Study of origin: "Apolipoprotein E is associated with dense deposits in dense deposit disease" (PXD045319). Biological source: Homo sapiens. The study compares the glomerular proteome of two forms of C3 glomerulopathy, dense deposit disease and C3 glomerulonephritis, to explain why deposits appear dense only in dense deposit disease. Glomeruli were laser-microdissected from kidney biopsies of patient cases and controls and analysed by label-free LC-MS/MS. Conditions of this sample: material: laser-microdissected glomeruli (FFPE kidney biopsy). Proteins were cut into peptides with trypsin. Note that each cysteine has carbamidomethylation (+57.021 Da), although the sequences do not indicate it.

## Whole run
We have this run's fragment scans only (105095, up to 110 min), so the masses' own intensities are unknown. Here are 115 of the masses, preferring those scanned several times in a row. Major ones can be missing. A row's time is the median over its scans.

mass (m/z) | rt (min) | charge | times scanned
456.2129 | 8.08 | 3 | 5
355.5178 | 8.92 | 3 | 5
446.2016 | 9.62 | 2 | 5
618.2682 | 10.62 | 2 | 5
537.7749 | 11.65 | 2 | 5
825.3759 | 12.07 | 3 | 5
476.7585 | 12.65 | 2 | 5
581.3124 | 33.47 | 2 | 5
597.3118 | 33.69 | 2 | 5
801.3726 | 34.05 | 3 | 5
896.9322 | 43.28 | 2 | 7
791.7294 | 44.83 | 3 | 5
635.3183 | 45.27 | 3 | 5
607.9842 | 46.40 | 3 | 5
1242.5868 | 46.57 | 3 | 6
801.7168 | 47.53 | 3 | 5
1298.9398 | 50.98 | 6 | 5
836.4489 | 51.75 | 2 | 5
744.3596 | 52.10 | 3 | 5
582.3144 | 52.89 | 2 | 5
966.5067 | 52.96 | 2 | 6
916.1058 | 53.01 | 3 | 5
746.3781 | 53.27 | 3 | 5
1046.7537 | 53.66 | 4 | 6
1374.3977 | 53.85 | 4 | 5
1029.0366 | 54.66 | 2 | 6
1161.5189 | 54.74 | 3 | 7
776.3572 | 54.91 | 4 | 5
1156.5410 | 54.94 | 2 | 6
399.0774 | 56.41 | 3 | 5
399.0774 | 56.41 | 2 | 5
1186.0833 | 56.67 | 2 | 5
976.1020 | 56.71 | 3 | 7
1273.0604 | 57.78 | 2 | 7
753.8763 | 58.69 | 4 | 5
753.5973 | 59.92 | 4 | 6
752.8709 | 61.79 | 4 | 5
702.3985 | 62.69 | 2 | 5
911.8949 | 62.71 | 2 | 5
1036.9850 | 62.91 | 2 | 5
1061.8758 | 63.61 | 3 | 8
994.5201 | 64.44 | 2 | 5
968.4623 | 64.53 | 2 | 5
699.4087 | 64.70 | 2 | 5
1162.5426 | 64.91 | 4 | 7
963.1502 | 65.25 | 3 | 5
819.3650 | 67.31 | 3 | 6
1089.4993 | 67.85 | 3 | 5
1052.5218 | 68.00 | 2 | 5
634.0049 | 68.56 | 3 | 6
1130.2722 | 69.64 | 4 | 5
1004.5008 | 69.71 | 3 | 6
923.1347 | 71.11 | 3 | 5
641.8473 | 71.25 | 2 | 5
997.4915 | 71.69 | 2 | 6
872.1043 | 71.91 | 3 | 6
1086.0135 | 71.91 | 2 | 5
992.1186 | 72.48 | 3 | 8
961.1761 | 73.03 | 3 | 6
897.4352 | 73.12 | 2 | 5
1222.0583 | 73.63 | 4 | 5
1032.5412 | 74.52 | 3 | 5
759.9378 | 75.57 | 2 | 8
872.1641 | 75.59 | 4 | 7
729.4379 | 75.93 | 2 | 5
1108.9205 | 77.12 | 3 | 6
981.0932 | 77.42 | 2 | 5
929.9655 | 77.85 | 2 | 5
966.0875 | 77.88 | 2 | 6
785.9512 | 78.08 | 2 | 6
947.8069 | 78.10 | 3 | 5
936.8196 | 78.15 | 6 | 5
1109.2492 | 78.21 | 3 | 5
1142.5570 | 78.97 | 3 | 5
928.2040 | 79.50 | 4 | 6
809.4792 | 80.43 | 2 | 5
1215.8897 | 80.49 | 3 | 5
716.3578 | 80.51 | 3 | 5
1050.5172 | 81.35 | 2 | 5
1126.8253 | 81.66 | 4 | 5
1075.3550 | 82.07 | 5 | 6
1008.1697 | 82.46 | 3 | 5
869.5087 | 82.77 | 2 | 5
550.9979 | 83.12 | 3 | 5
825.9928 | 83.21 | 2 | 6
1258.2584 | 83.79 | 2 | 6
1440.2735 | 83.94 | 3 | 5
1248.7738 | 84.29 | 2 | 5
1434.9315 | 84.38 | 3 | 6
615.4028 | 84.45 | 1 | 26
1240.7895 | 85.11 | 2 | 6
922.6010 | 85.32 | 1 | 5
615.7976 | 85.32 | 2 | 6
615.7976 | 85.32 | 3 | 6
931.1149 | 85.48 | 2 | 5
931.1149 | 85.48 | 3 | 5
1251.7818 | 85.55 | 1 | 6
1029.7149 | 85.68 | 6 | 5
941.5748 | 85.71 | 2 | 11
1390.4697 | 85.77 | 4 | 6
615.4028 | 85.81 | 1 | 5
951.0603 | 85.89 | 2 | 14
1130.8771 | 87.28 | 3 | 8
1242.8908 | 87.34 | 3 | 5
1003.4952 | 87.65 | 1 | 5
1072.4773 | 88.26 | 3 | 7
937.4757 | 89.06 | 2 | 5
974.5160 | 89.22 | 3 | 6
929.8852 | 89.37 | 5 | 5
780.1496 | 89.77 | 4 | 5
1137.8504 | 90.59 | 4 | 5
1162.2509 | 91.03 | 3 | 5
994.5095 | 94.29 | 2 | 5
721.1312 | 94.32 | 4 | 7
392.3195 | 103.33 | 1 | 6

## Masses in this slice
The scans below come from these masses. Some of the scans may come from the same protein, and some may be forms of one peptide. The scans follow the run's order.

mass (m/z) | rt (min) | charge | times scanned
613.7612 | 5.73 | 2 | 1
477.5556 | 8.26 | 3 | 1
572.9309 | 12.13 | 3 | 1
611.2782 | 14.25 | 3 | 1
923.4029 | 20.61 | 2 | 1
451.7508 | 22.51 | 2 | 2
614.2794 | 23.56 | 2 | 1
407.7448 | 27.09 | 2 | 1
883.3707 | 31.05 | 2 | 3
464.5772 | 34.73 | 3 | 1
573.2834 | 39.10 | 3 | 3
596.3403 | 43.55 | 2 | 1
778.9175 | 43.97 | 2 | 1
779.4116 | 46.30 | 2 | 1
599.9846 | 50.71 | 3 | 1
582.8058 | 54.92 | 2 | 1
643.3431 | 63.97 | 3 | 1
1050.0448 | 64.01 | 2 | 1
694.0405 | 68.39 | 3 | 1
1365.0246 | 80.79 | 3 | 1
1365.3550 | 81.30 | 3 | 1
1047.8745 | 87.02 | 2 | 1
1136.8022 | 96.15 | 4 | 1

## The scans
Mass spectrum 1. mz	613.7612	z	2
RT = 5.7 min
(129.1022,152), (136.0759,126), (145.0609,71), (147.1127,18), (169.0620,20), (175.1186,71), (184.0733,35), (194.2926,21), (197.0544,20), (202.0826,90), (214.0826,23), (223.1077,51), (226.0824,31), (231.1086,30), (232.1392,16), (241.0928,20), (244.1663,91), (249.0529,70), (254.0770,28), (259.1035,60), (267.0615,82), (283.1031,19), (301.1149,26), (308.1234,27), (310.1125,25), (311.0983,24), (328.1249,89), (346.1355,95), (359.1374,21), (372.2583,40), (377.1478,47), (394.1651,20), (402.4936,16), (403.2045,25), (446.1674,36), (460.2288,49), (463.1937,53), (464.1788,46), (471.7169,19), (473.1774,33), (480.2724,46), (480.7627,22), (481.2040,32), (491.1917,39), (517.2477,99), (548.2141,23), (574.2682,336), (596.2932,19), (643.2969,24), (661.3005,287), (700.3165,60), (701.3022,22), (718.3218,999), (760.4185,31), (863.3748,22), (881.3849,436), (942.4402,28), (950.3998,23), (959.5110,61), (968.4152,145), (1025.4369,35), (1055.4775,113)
Suggested sequence: SGGGSYGSGGGGGGGR
Match confidence: 99%
From: Keratin, type II cytoskeletal 1 (KRT1, P04264) (or a close relative), a common contaminant
Peak annotations:
175.1186 → y1+ +R
232.1392 → y2+ +G
403.2045 → y5+ +GGG
460.2288 → y6+ +G
517.2477 → y7+ +G
574.2682 → y8+ +G
661.3005 → y9+ +S
718.3218 → y10+ +G
881.3849 → y11+ +Y
968.4152 → y12+ +S
1025.4369 → y13+ +G
145.0609 → b2+ +SG
202.0826 → b3+ +G
259.1035 → b4+ +G
346.1355 → b5+ +S
700.3165 → y10-H2O+
701.3022 → y10-NH3+
863.3748 → y11-H2O+
950.3998 → y12-H2O+
184.0733 → b3-H2O+
241.0928 → b4-H2O+
328.1249 → b5-H2O+
491.1917 → b6-H2O+
548.2141 → b7-H2O+
231.1086 → a4+
308.1234 → int GSY
136.0759 → imm(Y)

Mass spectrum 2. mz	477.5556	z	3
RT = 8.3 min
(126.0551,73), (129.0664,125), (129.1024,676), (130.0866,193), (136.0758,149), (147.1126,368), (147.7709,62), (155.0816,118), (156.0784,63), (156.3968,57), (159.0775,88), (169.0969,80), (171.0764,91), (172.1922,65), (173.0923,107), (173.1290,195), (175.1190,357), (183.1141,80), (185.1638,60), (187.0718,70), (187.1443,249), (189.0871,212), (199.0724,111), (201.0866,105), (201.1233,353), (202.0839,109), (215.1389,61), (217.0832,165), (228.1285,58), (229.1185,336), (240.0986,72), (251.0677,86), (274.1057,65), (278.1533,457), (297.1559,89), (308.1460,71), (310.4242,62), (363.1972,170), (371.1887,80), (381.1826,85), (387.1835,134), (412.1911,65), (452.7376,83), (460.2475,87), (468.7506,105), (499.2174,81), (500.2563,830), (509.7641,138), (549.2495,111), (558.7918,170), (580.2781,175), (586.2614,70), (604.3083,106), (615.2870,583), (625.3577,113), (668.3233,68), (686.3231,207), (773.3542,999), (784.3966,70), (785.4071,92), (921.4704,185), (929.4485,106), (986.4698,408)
Suggested sequence: IDSEGGVSAN[Deamidated]HTSR
Match confidence: 99%
From: Peroxisomal multifunctional enzyme type 2 (HSD17B4, P51659)
Peak annotations:
175.1190 → y1+ +R
363.1972 → y3+ +TS
500.2563 → y4+ +H
615.2870 → y5+ +N[Deamidated]
308.1460 → y5++
686.3231 → y6+ +A
773.3542 → y7+ +S
387.1835 → y7++
929.4485 → y9+ +GV
986.4698 → y10+ +G
229.1185 → b2+ +ID
668.3233 → y6-H2O+
549.2495 → y11-H2O++
201.1233 → a2+
159.0775 → int SA
171.0764 → int TS-H2O
187.0718 → int EG
189.0871 → int TS
199.0724 → int SE-H2O
217.0832 → int SE
274.1057 → int SEG

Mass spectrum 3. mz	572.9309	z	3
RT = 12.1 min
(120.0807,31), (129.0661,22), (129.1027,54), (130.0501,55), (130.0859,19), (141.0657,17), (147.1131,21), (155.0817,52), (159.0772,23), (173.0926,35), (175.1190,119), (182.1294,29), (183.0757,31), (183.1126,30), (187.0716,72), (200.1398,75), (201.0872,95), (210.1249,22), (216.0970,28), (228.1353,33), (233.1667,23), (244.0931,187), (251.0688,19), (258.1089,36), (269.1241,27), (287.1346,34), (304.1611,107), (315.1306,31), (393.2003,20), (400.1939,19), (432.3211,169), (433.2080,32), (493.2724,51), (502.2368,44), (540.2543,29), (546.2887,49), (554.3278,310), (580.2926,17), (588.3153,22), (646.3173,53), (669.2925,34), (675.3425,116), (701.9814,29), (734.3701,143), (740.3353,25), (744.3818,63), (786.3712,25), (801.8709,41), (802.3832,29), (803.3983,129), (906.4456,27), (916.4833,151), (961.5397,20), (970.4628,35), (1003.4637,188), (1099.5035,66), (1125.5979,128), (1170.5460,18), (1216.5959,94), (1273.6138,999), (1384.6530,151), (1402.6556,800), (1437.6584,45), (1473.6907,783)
Suggested sequence: GGEAEGGRPGDSTLEER
Match confidence: 99%
From: Dendrin (DDN, O94850)
Peak annotations:
175.1190 → y1+ +R
304.1611 → y2+ +E
433.2080 → y3+ +E
546.2887 → y4+ +L
734.3701 → y6+ +ST
1003.4637 → y9+ +PGD
502.2368 → y9++
580.2926 → y10++ +R
1216.5959 → y11+ +G
1273.6138 → y12+ +G
1402.6556 → y13+ +E
1473.6907 → y14+ +A
801.8709 → y15++ +E
244.0931 → b3+ +GGE
315.1306 → b4+ +A
287.1346 → y2-NH3+
1384.6530 → y13-H2O+
216.0970 → a3+
155.0817 → int PG
159.0772 → int GE-CO
173.0926 → int EA-CO
183.0757 → int EA-H2O
187.0716 → int GE
201.0872 → int EA
258.1089 → int GEA
400.1939 → int EGGR

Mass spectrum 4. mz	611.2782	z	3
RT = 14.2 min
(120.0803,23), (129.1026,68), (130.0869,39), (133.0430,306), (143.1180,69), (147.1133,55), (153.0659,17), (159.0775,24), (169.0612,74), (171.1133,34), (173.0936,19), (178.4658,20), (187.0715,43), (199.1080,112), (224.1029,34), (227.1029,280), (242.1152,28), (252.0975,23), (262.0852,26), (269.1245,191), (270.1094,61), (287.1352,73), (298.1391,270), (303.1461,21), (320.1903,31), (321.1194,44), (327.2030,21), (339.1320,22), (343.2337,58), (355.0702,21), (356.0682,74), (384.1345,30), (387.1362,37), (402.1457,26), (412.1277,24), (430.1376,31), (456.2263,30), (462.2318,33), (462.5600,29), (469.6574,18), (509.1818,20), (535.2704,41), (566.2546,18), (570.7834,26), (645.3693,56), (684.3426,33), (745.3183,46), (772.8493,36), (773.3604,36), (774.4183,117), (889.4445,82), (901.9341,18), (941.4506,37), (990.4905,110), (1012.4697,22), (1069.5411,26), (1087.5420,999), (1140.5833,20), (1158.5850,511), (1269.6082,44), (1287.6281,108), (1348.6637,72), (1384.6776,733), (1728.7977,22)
Suggested sequence: EGTCPEAPTDECK[Methyl]PVK
Match confidence: 90%
From: Serotransferrin (TF, P02787)
Peak annotations:
147.1133 → y1+ +K
343.2337 → y3+ +PV
645.3693 → y5+ +CK[Methyl]
774.4183 → y6+ +E
889.4445 → y7+ +D
990.4905 → y8+ +T
1087.5420 → y9+ +P
1158.5850 → y10+ +A
1287.6281 → y11+ +E
1384.6776 → y12+ +P
772.8493 → y13++ +C
187.0715 → b2+ +EG
129.1026 → y1-H2O+
130.0869 → y1-NH3+
1069.5411 → y9-H2O+
535.2704 → y9-H2O++
1140.5833 → y10-H2O+
570.7834 → y10-H2O++
1269.6082 → y11-H2O+
169.0612 → b2-H2O+
270.1094 → b3-H2O+
430.1376 → b4-H2O+
159.0775 → a2+
171.1133 → int PT-CO
199.1080 → int PT
227.1029 → int PE
262.0852 → int TC
298.1391 → int PEA
303.1461 → int CK[Methyl]
387.1362 → int CPE
745.3183 → int PTDECK[Methyl]
133.0430 → imm(C(cam))

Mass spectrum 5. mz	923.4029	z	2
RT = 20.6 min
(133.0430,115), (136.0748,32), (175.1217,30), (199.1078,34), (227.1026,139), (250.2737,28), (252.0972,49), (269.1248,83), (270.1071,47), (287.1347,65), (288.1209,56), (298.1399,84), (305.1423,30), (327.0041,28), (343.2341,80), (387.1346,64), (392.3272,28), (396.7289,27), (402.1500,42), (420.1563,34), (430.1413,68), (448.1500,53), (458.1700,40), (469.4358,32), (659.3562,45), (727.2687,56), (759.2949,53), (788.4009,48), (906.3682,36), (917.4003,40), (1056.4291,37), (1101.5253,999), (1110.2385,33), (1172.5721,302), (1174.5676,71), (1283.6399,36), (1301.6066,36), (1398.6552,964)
Compared with scan 4, this peptide measures about 13.98 Da heavier. Shared peaks include that scan's y3+. Shifted by that mass: scan 4's y5+ to 659.3562, y6+ to 788.4009, y9+ to 1101.5253, y10+ to 1172.5721, y11+ to 1301.6066.
Suggested sequence: EGTCPEAPTDECK[Formyl]PVK
Match confidence: 90%
From: Serotransferrin (TF, P02787)
Peak annotations:
343.2341 → y3+ +PVK
659.3562 → y5+ +CK[Formyl]
788.4009 → y6+ +E
1101.5253 → y9+ +PTD
1172.5721 → y10+ +A
1301.6066 → y11+ +E
1398.6552 → y12+ +P
288.1209 → b3+ +EGT
448.1500 → b4+ +C
270.1071 → b3-H2O+
430.1413 → b4-H2O+
727.2687 → b7-H2O+
420.1563 → a4+
199.1078 → int PT
227.1026 → int PE
298.1399 → int PEA
387.1346 → int CPE
458.1700 → int CPEA
759.2949 → int PTDECK[Formyl]
133.0430 → imm(C(cam))

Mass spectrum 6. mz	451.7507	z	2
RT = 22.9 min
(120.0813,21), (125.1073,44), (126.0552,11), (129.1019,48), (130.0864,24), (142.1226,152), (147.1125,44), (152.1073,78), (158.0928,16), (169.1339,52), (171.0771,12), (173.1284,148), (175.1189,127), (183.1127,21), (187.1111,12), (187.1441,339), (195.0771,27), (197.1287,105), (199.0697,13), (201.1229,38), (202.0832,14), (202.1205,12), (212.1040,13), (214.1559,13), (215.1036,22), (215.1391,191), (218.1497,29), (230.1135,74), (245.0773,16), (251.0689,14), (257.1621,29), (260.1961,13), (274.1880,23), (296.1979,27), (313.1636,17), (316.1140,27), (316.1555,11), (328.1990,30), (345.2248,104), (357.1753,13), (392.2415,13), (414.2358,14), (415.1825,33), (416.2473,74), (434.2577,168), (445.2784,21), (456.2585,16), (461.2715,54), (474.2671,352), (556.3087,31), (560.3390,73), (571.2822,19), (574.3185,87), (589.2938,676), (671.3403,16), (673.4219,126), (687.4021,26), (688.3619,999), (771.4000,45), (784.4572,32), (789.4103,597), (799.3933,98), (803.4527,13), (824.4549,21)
Suggested sequence: LTVDEAVR
Match confidence: 99%
From: Plectin (PLEC, Q15149)
Peak annotations:
175.1189 → y1+ +R
274.1880 → y2+ +V
345.2248 → y3+ +A
474.2671 → y4+ +E
589.2938 → y5+ +D
688.3619 → y6+ +V
789.4103 → y7+ +T
215.1391 → b2+ +LT
158.0928 → y1-NH3+
257.1621 → y2-NH3+
328.1990 → y3-NH3+
456.2585 → y4-H2O+
571.2822 → y5-H2O+
671.3403 → y6-NH3+
771.4000 → y7-H2O+
197.1287 → b2-H2O+
296.1979 → b3-H2O+
187.1441 → a2+
173.1284 → int TV-CO
183.1127 → int TV-H2O
201.1229 → int TV
215.1036 → int VD
245.0773 → int DE
316.1140 → int DEA
415.1825 → int VDEA

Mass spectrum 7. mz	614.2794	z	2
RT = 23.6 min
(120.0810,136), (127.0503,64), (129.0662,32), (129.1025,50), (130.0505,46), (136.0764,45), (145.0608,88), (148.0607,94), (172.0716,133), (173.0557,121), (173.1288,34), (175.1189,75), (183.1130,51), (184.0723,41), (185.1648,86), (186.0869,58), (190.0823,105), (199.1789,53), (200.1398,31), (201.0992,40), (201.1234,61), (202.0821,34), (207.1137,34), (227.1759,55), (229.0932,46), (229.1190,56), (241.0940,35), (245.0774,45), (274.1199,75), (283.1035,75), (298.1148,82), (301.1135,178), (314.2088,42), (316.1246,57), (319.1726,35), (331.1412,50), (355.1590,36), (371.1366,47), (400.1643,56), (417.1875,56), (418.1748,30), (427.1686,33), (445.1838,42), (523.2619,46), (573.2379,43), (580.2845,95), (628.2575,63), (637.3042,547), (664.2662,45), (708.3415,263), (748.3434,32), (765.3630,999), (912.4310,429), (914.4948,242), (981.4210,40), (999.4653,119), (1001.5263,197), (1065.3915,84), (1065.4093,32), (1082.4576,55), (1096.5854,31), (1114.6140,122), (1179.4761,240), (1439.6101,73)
Suggested sequence: GGGGSFGAGGGFGSR
Match confidence: 99%
From: Keratin, type II cytoskeletal 1 (KRT1, P04264) (or a close relative), a common contaminant
Peak annotations:
175.1189 → y1+ +R
319.1726 → y3+ +GS
523.2619 → y5+ +GF
580.2845 → y6+ +G
637.3042 → y7+ +G
708.3415 → y8+ +A
765.3630 → y9+ +G
912.4310 → y10+ +F
999.4653 → y11+ +S
172.0716 → b3+ +GGG
229.0932 → b4+ +G
316.1246 → b5+ +S
748.3434 → y9-NH3+
298.1148 → b5-H2O+
445.1838 → b6-H2O+
573.2379 → b8-H2O+
201.0992 → a4+
127.0503 → int GS-H2O
129.0662 → int GA
145.0608 → int GS
184.0723 → int GGS-H2O
186.0869 → int GAG
202.0821 → int GGS
120.0810 → imm(F)

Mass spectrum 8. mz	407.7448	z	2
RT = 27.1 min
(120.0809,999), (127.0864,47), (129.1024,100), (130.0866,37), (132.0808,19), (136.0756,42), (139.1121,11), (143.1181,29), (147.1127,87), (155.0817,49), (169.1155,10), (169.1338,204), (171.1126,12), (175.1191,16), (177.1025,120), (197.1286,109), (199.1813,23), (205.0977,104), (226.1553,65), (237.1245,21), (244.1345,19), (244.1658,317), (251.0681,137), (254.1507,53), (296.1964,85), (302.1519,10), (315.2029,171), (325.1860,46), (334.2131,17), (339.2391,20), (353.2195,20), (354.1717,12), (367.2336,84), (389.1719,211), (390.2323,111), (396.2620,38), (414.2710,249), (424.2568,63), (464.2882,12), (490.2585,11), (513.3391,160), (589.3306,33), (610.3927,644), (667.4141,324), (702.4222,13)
Suggested sequence: FGPVVAPK
Match confidence: 99%
From: Zyxin (ZYX, Q15942)
Peak annotations:
147.1127 → y1+ +K
244.1658 → y2+ +P
315.2029 → y3+ +A
414.2710 → y4+ +V
513.3391 → y5+ +V
610.3927 → y6+ +P
667.4141 → y7+ +G
334.2131 → y7++
205.0977 → b2+ +FG
302.1519 → b3+ +P
129.1024 → y1-H2O+
130.0866 → y1-NH3+
226.1553 → y2-H2O+
396.2620 → y4-H2O+
177.1025 → a2+
127.0864 → int GP-CO
143.1181 → int VA-CO
155.0817 → int GP
169.1338 → int PV-CO
171.1126 → int VA
197.1286 → int PV
254.1507 → int GPV
296.1964 → int PVV
353.2195 → int GPVV
367.2336 → int PVVA
464.2882 → int PVVAP
120.0809 → imm(F)

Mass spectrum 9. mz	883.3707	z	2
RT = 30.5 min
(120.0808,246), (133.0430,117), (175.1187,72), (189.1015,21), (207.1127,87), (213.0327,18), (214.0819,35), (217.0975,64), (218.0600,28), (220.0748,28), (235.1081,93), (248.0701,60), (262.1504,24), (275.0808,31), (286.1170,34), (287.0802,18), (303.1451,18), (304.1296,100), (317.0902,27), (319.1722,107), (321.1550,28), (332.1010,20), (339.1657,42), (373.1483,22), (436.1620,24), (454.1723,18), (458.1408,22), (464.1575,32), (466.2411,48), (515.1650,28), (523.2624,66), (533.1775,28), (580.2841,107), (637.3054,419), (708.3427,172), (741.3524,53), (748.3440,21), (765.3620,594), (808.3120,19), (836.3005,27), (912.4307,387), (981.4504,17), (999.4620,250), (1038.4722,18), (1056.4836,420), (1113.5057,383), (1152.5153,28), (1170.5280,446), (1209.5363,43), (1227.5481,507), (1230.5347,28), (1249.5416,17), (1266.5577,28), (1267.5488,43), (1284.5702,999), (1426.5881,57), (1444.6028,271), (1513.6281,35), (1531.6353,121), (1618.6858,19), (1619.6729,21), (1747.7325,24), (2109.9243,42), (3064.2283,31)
Compared with scan 7, this peptide measures about 538.18 Da heavier. The peaks in common include scan 7's y3+, y5+, y6+, y7+, y8+, y9+, y10+ and y11+.
Suggested sequence: FSSCGGGGGSFGAGGGFGSR
Match confidence: 99%
From: Keratin, type II cytoskeletal 1 (KRT1, P04264) (or a close relative), a common contaminant
Peak annotations:
175.1187 → y1+ +R
262.1504 → y2+ +S
319.1722 → y3+ +G
466.2411 → y4+ +F
523.2624 → y5+ +G
580.2841 → y6+ +G
637.3054 → y7+ +G
708.3427 → y8+ +A
765.3620 → y9+ +G
912.4307 → y10+ +F
999.4620 → y11+ +S
1056.4836 → y12+ +G
1113.5057 → y13+ +G
1170.5280 → y14+ +G
1227.5481 → y15+ +G
1284.5702 → y16+ +G
1444.6028 → y17+ +C
1531.6353 → y18+ +S
235.1081 → b2+ +FS
748.3440 → y9-NH3+
981.4504 → y11-H2O+
1038.4722 → y12-H2O+
1152.5153 → y14-H2O+
1209.5363 → y15-H2O+
1266.5577 → y16-H2O+
1267.5488 → y16-NH3+
1426.5881 → y17-H2O+
1513.6281 → y18-H2O+
217.0975 → b2-H2O+
304.1296 → b3-H2O+
464.1575 → b4-H2O+
836.3005 → b10-H2O+
207.1127 → a2+
218.0600 → int CG
220.0748 → int SC-CO
248.0701 → int SC
275.0808 → int CGG
332.1010 → int CGGG
120.0808 → imm(F)
133.0430 → imm(C(cam))

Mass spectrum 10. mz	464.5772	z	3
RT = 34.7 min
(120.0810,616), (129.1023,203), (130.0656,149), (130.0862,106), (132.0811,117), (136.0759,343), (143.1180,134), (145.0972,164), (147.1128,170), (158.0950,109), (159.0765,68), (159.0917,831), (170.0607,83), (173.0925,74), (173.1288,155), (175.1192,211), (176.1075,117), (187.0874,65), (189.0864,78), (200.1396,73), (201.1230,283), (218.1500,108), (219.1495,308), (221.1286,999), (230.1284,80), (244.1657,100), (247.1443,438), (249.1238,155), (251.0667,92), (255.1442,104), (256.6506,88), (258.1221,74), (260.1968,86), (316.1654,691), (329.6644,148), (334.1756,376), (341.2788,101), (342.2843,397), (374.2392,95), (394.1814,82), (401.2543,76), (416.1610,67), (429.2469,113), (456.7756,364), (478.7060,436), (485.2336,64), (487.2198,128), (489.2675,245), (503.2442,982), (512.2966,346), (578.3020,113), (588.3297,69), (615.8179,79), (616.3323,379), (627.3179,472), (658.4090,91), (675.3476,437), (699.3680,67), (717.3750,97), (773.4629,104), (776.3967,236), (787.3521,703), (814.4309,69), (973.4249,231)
Suggested sequence: no reliable match

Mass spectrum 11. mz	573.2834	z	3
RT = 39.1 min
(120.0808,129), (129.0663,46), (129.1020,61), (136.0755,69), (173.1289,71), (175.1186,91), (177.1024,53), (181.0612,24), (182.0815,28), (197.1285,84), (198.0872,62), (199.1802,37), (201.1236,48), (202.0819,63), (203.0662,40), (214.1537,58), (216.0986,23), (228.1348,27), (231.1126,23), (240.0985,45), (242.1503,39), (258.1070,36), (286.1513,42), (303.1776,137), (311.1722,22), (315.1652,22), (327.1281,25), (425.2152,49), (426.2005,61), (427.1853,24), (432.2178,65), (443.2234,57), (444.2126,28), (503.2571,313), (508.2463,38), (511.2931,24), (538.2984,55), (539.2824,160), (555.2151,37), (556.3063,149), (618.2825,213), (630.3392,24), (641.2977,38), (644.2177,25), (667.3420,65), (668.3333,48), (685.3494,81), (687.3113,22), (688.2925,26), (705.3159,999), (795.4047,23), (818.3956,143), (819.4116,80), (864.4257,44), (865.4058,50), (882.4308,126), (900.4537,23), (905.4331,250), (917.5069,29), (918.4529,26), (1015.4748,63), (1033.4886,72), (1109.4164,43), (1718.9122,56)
Suggested sequence: QISNLQ[Deamidated]QSISDAEQR
Match confidence: 99%
From: Keratin, type II cytoskeletal 1 (KRT1, P04264) (or a close relative), a common contaminant
Peak annotations:
175.1186 → y1+ +R
303.1776 → y2+ +Q
432.2178 → y3+ +E
503.2571 → y4+ +A
618.2825 → y5+ +D
705.3159 → y6+ +S
818.3956 → y7+ +I
905.4331 → y8+ +S
1033.4886 → y9+ +Q
242.1503 → b2+ +QI
443.2234 → b4+ +SN
556.3063 → b5+ +L
685.3494 → b6+ +Q[Deamidated]
900.4537 → b8+ +QS
286.1513 → y2-NH3+
687.3113 → y6-H2O+
688.2925 → y6-NH3+
444.2126 → y8-H2O++
1015.4748 → y9-H2O+
508.2463 → y9-H2O++
311.1722 → b3-H2O+
425.2152 → b4-H2O+
426.2005 → b4-NH3+
538.2984 → b5-H2O+
539.2824 → b5-NH3+
667.3420 → b6-H2O+
668.3333 → b6-NH3+
882.4308 → b8-H2O+
214.1537 → a2+
173.1289 → int IS-CO
198.0872 → int QS-H2O
201.1236 → int IS
202.0819 → int SN
203.0662 → int SD
216.0986 → int QS
228.1348 → int NL
258.1070 → int Q[Deamidated]Q
315.1652 → int ISN

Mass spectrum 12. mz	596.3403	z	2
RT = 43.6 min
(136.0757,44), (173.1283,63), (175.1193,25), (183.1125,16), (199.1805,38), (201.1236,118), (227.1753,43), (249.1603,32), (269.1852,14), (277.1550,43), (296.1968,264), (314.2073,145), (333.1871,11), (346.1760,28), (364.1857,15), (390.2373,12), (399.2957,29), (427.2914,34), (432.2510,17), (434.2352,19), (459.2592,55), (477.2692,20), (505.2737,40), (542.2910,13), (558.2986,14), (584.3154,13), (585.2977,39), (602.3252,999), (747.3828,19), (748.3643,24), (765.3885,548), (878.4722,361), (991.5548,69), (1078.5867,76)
Suggested sequence: LSILYPATTGR
Match confidence: 99%
From: Peroxiredoxin-6 (PRDX6, P30041)
Peak annotations:
175.1193 → y1+ +R
333.1871 → y3+ +TG
434.2352 → y4+ +T
505.2737 → y5+ +A
602.3252 → y6+ +P
765.3885 → y7+ +Y
878.4722 → y8+ +L
991.5548 → y9+ +I
1078.5867 → y10+ +S
201.1236 → b2+ +LS
314.2073 → b3+ +I
427.2914 → b4+ +L
584.3154 → y6-H2O+
585.2977 → y6-NH3+
747.3828 → y7-H2O+
748.3643 → y7-NH3+
183.1125 → b2-H2O+
296.1968 → b3-H2O+
173.1283 → a2+
399.2957 → a4+
199.1805 → int IL-CO
227.1753 → int IL
249.1603 → int LY-CO
277.1550 → int LY
390.2373 → int ILY
477.2692 → int SILY
136.0757 → imm(Y)

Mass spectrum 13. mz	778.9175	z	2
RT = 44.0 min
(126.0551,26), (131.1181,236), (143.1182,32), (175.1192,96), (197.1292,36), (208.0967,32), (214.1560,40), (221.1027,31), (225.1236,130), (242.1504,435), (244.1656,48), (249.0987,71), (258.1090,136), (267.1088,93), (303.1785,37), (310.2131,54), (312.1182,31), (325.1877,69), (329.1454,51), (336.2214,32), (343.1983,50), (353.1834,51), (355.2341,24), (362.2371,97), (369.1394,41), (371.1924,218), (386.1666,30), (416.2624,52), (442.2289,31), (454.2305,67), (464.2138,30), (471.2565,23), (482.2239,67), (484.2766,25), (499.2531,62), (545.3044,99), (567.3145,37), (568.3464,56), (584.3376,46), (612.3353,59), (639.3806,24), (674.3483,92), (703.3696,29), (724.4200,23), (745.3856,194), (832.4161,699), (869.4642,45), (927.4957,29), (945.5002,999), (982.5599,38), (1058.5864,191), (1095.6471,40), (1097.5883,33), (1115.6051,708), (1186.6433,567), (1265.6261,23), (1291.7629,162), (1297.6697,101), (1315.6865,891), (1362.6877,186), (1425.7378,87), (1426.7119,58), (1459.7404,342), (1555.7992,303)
Suggested sequence: LQEAGILSAEELQR
Match confidence: 99%
From: Plectin (PLEC, Q15149)
Peak annotations:
175.1192 → y1+ +R
303.1785 → y2+ +Q
416.2624 → y3+ +L
545.3044 → y4+ +E
674.3483 → y5+ +E
745.3856 → y6+ +A
832.4161 → y7+ +S
945.5002 → y8+ +L
1058.5864 → y9+ +I
1115.6051 → y10+ +G
1186.6433 → y11+ +A
1315.6865 → y12+ +E
242.1504 → b2+ +LQ
371.1924 → b3+ +E
442.2289 → b4+ +A
499.2531 → b5+ +G
612.3353 → b6+ +I
927.4957 → y8-H2O+
1097.5883 → y10-H2O+
1297.6697 → y12-H2O+
1425.7378 → y13-H2O+
1426.7119 → y13-NH3+
225.1236 → b2-NH3+
353.1834 → b3-H2O+
482.2239 → b5-NH3+
214.1560 → a2+
343.1983 → a3+
471.2565 → a5+
584.3376 → a6+
258.1090 → int QE
329.1454 → int QEA
355.2341 → int AGIL
386.1666 → int QEAG

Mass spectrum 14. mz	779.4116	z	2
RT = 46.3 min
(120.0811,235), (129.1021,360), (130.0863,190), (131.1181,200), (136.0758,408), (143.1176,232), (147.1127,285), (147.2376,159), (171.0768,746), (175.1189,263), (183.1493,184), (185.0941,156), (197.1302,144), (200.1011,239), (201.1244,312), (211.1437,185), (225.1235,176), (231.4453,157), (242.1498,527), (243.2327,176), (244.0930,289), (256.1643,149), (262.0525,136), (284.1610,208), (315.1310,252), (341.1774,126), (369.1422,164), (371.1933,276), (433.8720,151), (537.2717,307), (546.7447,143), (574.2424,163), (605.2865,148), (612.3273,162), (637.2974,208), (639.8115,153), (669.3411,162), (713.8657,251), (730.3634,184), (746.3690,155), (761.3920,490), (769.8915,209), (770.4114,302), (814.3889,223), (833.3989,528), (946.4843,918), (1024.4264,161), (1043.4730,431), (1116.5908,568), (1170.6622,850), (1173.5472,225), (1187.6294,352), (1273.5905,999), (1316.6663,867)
Against scan 13, the neutral mass is about 0.99 Da heavier. Shared peaks include that scan's b2+, b3+ and y1+. Shifted by that mass: that scan's y6+ to 746.3690, y7+ to 833.3989, y8+ to 946.4843, y10+ to 1116.5908, y11+ to 1187.6294.
Suggested sequence: LQEAGILSAEELQ[Deamidated]R
Match confidence: 90%
From: Plectin (PLEC, Q15149)
Peak annotations:
175.1189 → y1+ +R
746.3690 → y6+
833.3989 → y7+ +S
946.4843 → y8+ +L
1116.5908 → y10+ +GI
1187.6294 → y11+ +A
1316.6663 → y12+ +E
242.1498 → b2+ +LQ
371.1933 → b3+ +E
713.8657 → y13-H2O++
225.1235 → b2-NH3+
770.4114 → precursor-H2O++

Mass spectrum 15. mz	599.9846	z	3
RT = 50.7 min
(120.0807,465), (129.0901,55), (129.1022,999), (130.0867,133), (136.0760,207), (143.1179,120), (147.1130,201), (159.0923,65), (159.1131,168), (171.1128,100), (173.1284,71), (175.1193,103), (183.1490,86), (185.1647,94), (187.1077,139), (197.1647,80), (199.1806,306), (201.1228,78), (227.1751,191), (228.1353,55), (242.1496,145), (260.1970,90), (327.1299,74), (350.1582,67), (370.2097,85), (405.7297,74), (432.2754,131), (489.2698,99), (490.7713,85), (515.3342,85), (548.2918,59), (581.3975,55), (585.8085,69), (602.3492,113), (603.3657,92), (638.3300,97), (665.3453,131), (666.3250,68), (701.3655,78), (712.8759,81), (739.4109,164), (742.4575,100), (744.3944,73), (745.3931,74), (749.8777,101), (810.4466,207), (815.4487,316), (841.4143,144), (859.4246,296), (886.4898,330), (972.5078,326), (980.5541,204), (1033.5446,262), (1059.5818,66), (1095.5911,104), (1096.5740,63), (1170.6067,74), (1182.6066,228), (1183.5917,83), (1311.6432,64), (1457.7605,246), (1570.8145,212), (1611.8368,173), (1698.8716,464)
Suggested sequence: VSLDVNHFAPDE[Methyl]LTVK
Match confidence: 60%
From: Heat shock protein beta-1 (HSPB1, P04792), if the peptide is right
Peak annotations:
147.1130 → y1+ +K
603.3657 → y5+
815.4487 → y7+ +PD
886.4898 → y8+ +A
1033.5446 → y9+ +F
1170.6067 → y10+ +H
585.8085 → y10++
749.8777 → y13++ +DVN
1611.8368 → y14+ +L
1698.8716 → y15+ +S
187.1077 → b2+ +VS
129.1022 → y1-H2O+
130.0867 → y1-NH3+
701.3655 → y6-NH3+
841.4143 → y15-NH3++
159.1131 → a2+
120.0807 → imm(F)

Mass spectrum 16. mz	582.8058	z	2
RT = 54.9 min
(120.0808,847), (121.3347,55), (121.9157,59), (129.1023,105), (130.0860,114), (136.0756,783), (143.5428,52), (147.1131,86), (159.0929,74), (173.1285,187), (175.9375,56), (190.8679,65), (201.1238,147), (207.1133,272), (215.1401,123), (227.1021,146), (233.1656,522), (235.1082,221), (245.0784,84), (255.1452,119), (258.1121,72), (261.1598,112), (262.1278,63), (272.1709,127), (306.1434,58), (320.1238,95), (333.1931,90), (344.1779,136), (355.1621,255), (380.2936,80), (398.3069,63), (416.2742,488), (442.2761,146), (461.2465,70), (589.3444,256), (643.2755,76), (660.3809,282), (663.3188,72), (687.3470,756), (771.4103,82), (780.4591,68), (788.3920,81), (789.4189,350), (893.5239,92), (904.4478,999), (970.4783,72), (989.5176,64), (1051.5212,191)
Suggested sequence: LFDQ[Deamidated]AFGLPR
Match confidence: 99%
From: Heat shock protein beta-1 (HSPB1, P04792)
Peak annotations:
272.1709 → y2+ +PR
442.2761 → y4+ +GL
589.3444 → y5+ +F
660.3809 → y6+ +A
789.4189 → y7+ +Q[Deamidated]
904.4478 → y8+ +D
1051.5212 → y9+ +F
261.1598 → b2+ +LF
255.1452 → y2-NH3+
233.1656 → a2+
245.0784 → int DQ[Deamidated]
120.0808 → imm(F)

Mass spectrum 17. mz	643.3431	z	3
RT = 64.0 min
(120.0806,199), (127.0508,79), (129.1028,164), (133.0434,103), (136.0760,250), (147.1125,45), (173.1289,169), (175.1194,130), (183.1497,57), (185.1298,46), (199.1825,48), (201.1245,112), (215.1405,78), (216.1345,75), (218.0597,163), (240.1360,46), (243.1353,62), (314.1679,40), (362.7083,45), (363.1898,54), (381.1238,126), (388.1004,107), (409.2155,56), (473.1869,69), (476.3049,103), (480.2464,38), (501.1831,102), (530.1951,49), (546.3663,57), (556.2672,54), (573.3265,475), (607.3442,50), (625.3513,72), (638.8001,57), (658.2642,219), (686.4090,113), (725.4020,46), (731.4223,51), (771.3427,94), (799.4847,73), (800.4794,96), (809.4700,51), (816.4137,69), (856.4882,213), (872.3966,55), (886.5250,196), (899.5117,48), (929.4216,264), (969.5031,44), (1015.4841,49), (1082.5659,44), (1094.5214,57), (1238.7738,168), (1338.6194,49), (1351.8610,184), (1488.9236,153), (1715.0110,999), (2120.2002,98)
Suggested sequence: CRPDQ[Deamidated]LTGLSLLPLSEK
Match confidence: 70%
Also possible: CR[Deamidated]PDQLTGLSLLPLSEK [15%]
From: Plectin (PLEC, Q15149)
Peak annotations for the leading candidate:
147.1125 → y1+ +K
363.1898 → y3+ +SE
573.3265 → y5+ +PL
686.4090 → y6+ +L
799.4847 → y7+ +L
886.5250 → y8+ +S
658.2642 → b5+
771.3427 → b6+ +L
872.3966 → b7+ +T
929.4216 → b8+ +G
129.1028 → y1-H2O+
556.2672 → b10-H2O++
133.0434 → a1+

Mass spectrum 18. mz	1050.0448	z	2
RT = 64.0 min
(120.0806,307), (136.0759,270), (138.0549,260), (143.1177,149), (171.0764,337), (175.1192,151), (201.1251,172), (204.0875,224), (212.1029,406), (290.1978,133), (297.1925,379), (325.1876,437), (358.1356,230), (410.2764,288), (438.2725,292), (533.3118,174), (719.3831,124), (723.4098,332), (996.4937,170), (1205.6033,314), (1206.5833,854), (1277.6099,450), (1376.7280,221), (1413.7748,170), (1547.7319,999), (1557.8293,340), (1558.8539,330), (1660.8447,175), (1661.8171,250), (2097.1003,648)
Suggested sequence: PGGLLLGDVAPNFEAN[Deamidated]TTVGR
Match confidence: 85%
From: Peroxiredoxin-6 (PRDX6, P30041)
Peak annotations:
175.1192 → y1+ +R
533.3118 → y5+
1206.5833 → y11+
1277.6099 → y12+ +A
1661.8171 → y16+
212.1029 → b3+ +PGG
325.1876 → b4+ +L
438.2725 → b5+ +L
723.4098 → b8+ +LGD
297.1925 → a4+
410.2764 → a5+
120.0806 → imm(F)

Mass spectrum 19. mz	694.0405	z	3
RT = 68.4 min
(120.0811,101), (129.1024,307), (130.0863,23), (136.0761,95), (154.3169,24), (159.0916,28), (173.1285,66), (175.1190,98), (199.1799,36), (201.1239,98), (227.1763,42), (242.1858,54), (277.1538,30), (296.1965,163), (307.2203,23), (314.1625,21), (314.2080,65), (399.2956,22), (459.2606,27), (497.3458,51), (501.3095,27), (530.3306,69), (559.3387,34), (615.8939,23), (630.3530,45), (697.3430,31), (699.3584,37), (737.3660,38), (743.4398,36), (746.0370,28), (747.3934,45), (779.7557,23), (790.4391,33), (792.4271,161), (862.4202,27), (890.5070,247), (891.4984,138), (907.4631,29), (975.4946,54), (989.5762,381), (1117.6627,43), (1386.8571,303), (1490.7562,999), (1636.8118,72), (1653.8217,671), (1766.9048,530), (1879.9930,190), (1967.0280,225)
Relative to scan 12, this peptide measures about 888.43 Da heavier. Recurring here: scan 12's b2+, b3+ and y1+. Shifted by that mass: scan 12's y6+ to 1490.7562 (y13+ here), y7+ to 1653.8217 (y14+ here), y8+ to 1766.9048 (y15+ here), y9+ to 1879.9930 (y16+ here), y10+ to 1967.0280 (y17+ here).
Suggested sequence: LSILYPATTGRN[Deamidated]FDEILR
Match confidence: 98%
From: Peroxiredoxin-6 (PRDX6, P30041)
Peak annotations:
175.1190 → y1+ +R
530.3306 → y4+ +EIL
792.4271 → y6+ +FD
1490.7562 → y13+
1653.8217 → y14+ +Y
1766.9048 → y15+ +L
1879.9930 → y16+ +I
1967.0280 → y17+ +S
201.1239 → b2+ +LS
314.2080 → b3+ +I
737.3660 → y13-NH3++
1636.8118 → y14-NH3+
975.4946 → y17-NH3++
296.1965 → b3-H2O+
173.1285 → a2+
199.1799 → int IL-CO
227.1763 → int IL
277.1538 → int LY
120.0811 → imm(F)
136.0761 → imm(Y)

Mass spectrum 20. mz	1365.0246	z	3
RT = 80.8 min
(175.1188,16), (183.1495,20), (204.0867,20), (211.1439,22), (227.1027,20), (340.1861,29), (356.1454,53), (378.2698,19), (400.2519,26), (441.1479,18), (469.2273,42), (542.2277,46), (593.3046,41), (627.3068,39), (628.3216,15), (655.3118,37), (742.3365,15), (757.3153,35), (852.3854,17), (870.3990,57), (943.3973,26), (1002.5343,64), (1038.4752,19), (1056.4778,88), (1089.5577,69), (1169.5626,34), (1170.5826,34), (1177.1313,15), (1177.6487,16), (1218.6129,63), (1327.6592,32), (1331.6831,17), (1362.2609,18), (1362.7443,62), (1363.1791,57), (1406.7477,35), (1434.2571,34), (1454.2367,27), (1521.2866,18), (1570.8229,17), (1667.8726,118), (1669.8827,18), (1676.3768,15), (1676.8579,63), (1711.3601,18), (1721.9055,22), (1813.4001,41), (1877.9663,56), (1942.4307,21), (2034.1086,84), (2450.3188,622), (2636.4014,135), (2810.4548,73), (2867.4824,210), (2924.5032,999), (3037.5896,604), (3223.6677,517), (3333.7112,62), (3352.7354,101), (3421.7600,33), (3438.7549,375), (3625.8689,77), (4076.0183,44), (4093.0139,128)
Suggested sequence: LPEEWSQWLGGSSWPGYVRPLPPAAIESPAVAAPAYSR
Match confidence: 99%
From: Heat shock protein beta-1 (HSPB1, P04792)
Peak annotations:
175.1188 → y1+ +R
593.3046 → y5+
1002.5343 → y10+
1089.5577 → y11+ +S
1218.6129 → y12+ +E
1331.6831 → y13+ +I
1570.8229 → y16+ +PAA
1667.8726 → y17+ +P
2034.1086 → y20+ +RPL
1177.1313 → y23++ +GYV
2450.3188 → y24+ +P
2636.4014 → y25+ +W
2810.4548 → y27+ +SS
2867.4824 → y28+ +G
1434.2571 → y28++
2924.5032 → y29+ +G
3037.5896 → y30+ +L
3223.6677 → y31+ +W
1676.3768 → y32++ +Q
3438.7549 → y33+ +S
211.1439 → b2+ +LP
340.1861 → b3+ +E
469.2273 → b4+ +E
655.3118 → b5+ +W
742.3365 → b6+ +S
870.3990 → b7+ +Q
1056.4778 → b8+ +W
1169.5626 → b9+ +L
1454.2367 → y29-NH3++
3333.7112 → y32-H2O+
1711.3601 → y33-NH3++
852.3854 → b7-H2O+
1038.4752 → b8-H2O+
183.1495 → a2+
227.1027 → int PE
356.1454 → int PEE
542.2277 → int PEEW
757.3153 → int PEEWSQ

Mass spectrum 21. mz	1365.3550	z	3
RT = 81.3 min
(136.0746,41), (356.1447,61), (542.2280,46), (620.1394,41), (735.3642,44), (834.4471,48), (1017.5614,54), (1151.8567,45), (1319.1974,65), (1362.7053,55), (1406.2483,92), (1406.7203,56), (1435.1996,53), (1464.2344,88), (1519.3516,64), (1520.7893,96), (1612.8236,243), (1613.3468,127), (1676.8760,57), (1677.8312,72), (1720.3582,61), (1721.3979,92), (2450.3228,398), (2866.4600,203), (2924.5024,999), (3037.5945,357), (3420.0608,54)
Suggested sequence: no confident match

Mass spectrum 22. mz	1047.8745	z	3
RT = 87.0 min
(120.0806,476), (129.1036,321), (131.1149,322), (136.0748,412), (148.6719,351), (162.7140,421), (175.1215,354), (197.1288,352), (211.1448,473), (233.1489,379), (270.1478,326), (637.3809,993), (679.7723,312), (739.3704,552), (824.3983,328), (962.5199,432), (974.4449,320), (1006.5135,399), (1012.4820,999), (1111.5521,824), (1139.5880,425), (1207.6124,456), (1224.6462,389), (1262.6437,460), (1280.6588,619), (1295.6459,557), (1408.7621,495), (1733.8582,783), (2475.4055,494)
Suggested sequence: SVHPYEVAEVIALPVEQGNFPYLQ[Deamidated]WVR
Match confidence: 75%
From: Protein CutA (CUTA, O60888), if the peptide is right
Peak annotations:
175.1215 → y1+ +R
962.5199 → y7+
1280.6588 → y10+ +GNF
1733.8582 → y14+
1012.4820 → b9+
1111.5521 → b10+ +V
1224.6462 → b11+ +I
1408.7621 → b13+ +AL
197.1288 → int PV
211.1448 → int LP
120.0806 → imm(F)
136.0748 → imm(Y)

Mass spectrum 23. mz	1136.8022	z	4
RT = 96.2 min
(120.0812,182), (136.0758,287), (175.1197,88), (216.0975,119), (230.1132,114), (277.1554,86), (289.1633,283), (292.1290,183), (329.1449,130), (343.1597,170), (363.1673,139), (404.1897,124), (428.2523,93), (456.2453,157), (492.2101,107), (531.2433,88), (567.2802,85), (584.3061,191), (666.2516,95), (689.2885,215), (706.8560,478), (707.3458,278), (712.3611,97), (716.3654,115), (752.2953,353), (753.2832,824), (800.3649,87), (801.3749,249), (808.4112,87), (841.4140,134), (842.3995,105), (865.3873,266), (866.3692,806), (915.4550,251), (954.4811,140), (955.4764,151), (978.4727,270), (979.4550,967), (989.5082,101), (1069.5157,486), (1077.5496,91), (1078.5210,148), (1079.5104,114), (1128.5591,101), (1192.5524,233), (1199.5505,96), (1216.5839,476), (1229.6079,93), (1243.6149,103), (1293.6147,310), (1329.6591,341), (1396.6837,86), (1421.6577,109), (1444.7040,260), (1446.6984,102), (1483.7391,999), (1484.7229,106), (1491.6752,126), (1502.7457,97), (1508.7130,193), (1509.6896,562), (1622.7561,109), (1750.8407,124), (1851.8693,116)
Suggested sequence: LDNLQQEIDFLTALYQAELSQMQTQISETNVILSM[Oxidation]DN[Deamidated]NR
Match confidence: 90%
Also possible: LDNLQQEIDFLTALYQAELSQMQTQISETNVILSM[Oxidation]DNN[Deamidated]R [5%]
From: Keratin, type II cytoskeletal 1 (KRT1, P04264) (or a close relative), a common contaminant
Peak annotations for the leading candidate:
175.1197 → y1+ +R
289.1633 → y2+ +N
404.1897 → y3+ +N[Deamidated]
666.2516 → y5+ +M[Oxidation]D
753.2832 → y6+ +S
866.3692 → y7+ +L
979.4550 → y8+ +I
1078.5210 → y9+ +V
1192.5524 → y10+ +N
1293.6147 → y11+ +T
1509.6896 → y13+ +SE
1622.7561 → y14+ +I
1750.8407 → y15+ +Q
1851.8693 → y16+ +T
343.1597 → b3+ +LDN
456.2453 → b4+ +L
584.3061 → b5+ +Q
712.3611 → b6+ +Q
841.4140 → b7+ +E
954.4811 → b8+ +I
1069.5157 → b9+ +D
1216.5839 → b10+ +F
1329.6591 → b11+ +L
689.2885 → y6-CH4SO+
915.4550 → y8-CH4SO+
531.2433 → y9-NH3++
1128.5591 → y10-CH4SO+
1229.6079 → y11-CH4SO+
1491.6752 → y13-H2O+
567.2802 → b5-NH3+
1199.5505 → b10-NH3+
1483.7391 → b13-H2O+
1484.7229 → b13-NH3+
428.2523 → a4+
216.0975 → int SQ
230.1132 → int QT
277.1554 → int LY
292.1290 → int YQ
329.1449 → int QAE
363.1673 → int YQA
492.2101 → int YQAE
120.0812 → imm(F)
136.0758 → imm(Y)
955.4764 → b8+ isotope

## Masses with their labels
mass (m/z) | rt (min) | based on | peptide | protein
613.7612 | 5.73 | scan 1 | SGGGSYGSGGGGGGGR | KRT1 (or a close relative), a contaminant
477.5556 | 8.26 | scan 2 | IDSEGGVSAN[Deamidated]HTSR | HSD17B4
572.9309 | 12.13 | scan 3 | GGEAEGGRPGDSTLEER | DDN
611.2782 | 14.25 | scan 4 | EGTCPEAPTDECK[Methyl]PVK | TF
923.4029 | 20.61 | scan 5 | EGTCPEAPTDECK[Formyl]PVK | TF
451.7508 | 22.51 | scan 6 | LTVDEAVR | PLEC
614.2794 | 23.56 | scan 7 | GGGGSFGAGGGFGSR | KRT1 (or a close relative), a contaminant
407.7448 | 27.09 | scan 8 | FGPVVAPK | ZYX
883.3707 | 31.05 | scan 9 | FSSCGGGGGSFGAGGGFGSR | KRT1 (or a close relative), a contaminant
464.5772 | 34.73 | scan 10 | unknown | -
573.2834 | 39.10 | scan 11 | QISNLQ[Deamidated]QSISDAEQR | KRT1 (or a close relative), a contaminant
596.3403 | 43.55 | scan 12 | LSILYPATTGR | PRDX6
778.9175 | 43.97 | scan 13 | LQEAGILSAEELQR | PLEC
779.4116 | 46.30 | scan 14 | LQEAGILSAEELQ[Deamidated]R | PLEC
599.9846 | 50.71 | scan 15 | VSLDVNHFAPDE[Methyl]LTVK (uncertain) | HSPB1, if the peptide is right
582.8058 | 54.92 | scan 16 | LFDQ[Deamidated]AFGLPR | HSPB1
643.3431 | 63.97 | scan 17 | CRPDQ[Deamidated]LTGLSLLPLSEK (site uncertain) | PLEC
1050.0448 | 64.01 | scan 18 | PGGLLLGDVAPNFEAN[Deamidated]TTVGR | PRDX6
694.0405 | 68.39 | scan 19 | LSILYPATTGRN[Deamidated]FDEILR | PRDX6
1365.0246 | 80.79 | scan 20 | LPEEWSQWLGGSSWPGYVRPLPPAAIESPAVAAPAYSR | HSPB1
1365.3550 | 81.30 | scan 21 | unknown | -
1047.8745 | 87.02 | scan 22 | SVHPYEVAEVIALPVEQGNFPYLQ[Deamidated]WVR (uncertain) | CUTA, if the peptide is right
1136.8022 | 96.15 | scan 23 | LDNLQQEIDFLTALYQAELSQMQTQISETNVILSM[Oxidation]DN[Deamidated]NR (site uncertain) | KRT1 (or a close relative), a contaminant

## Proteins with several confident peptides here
- Scans 1, 7, 9, 11 and 23: 5 peptides of Keratin, type II cytoskeletal 1 (KRT1, P04264), a common contaminant. These scans cover residues 46-65, 305-343, 418-432 and 534-549 of its 644 residues.
- Scans 6, 13, 14 and 17: 3 peptides of Plectin (PLEC, Q15149). These scans cover residues 2795-2808, 3213-3220 and 3336-3352 of its 4684 residues.
- Scans 12, 18 and 19: 3 peptides of Peroxiredoxin-6 (PRDX6, P30041). These scans cover residues 2-22 and 145-162 of its 224 residues.
- Scans 16 and 20: 2 peptides of Heat shock protein beta-1 (HSPB1, P04792). These scans cover residues 28-75 of its 205 residues. Scan 15 may belong here too.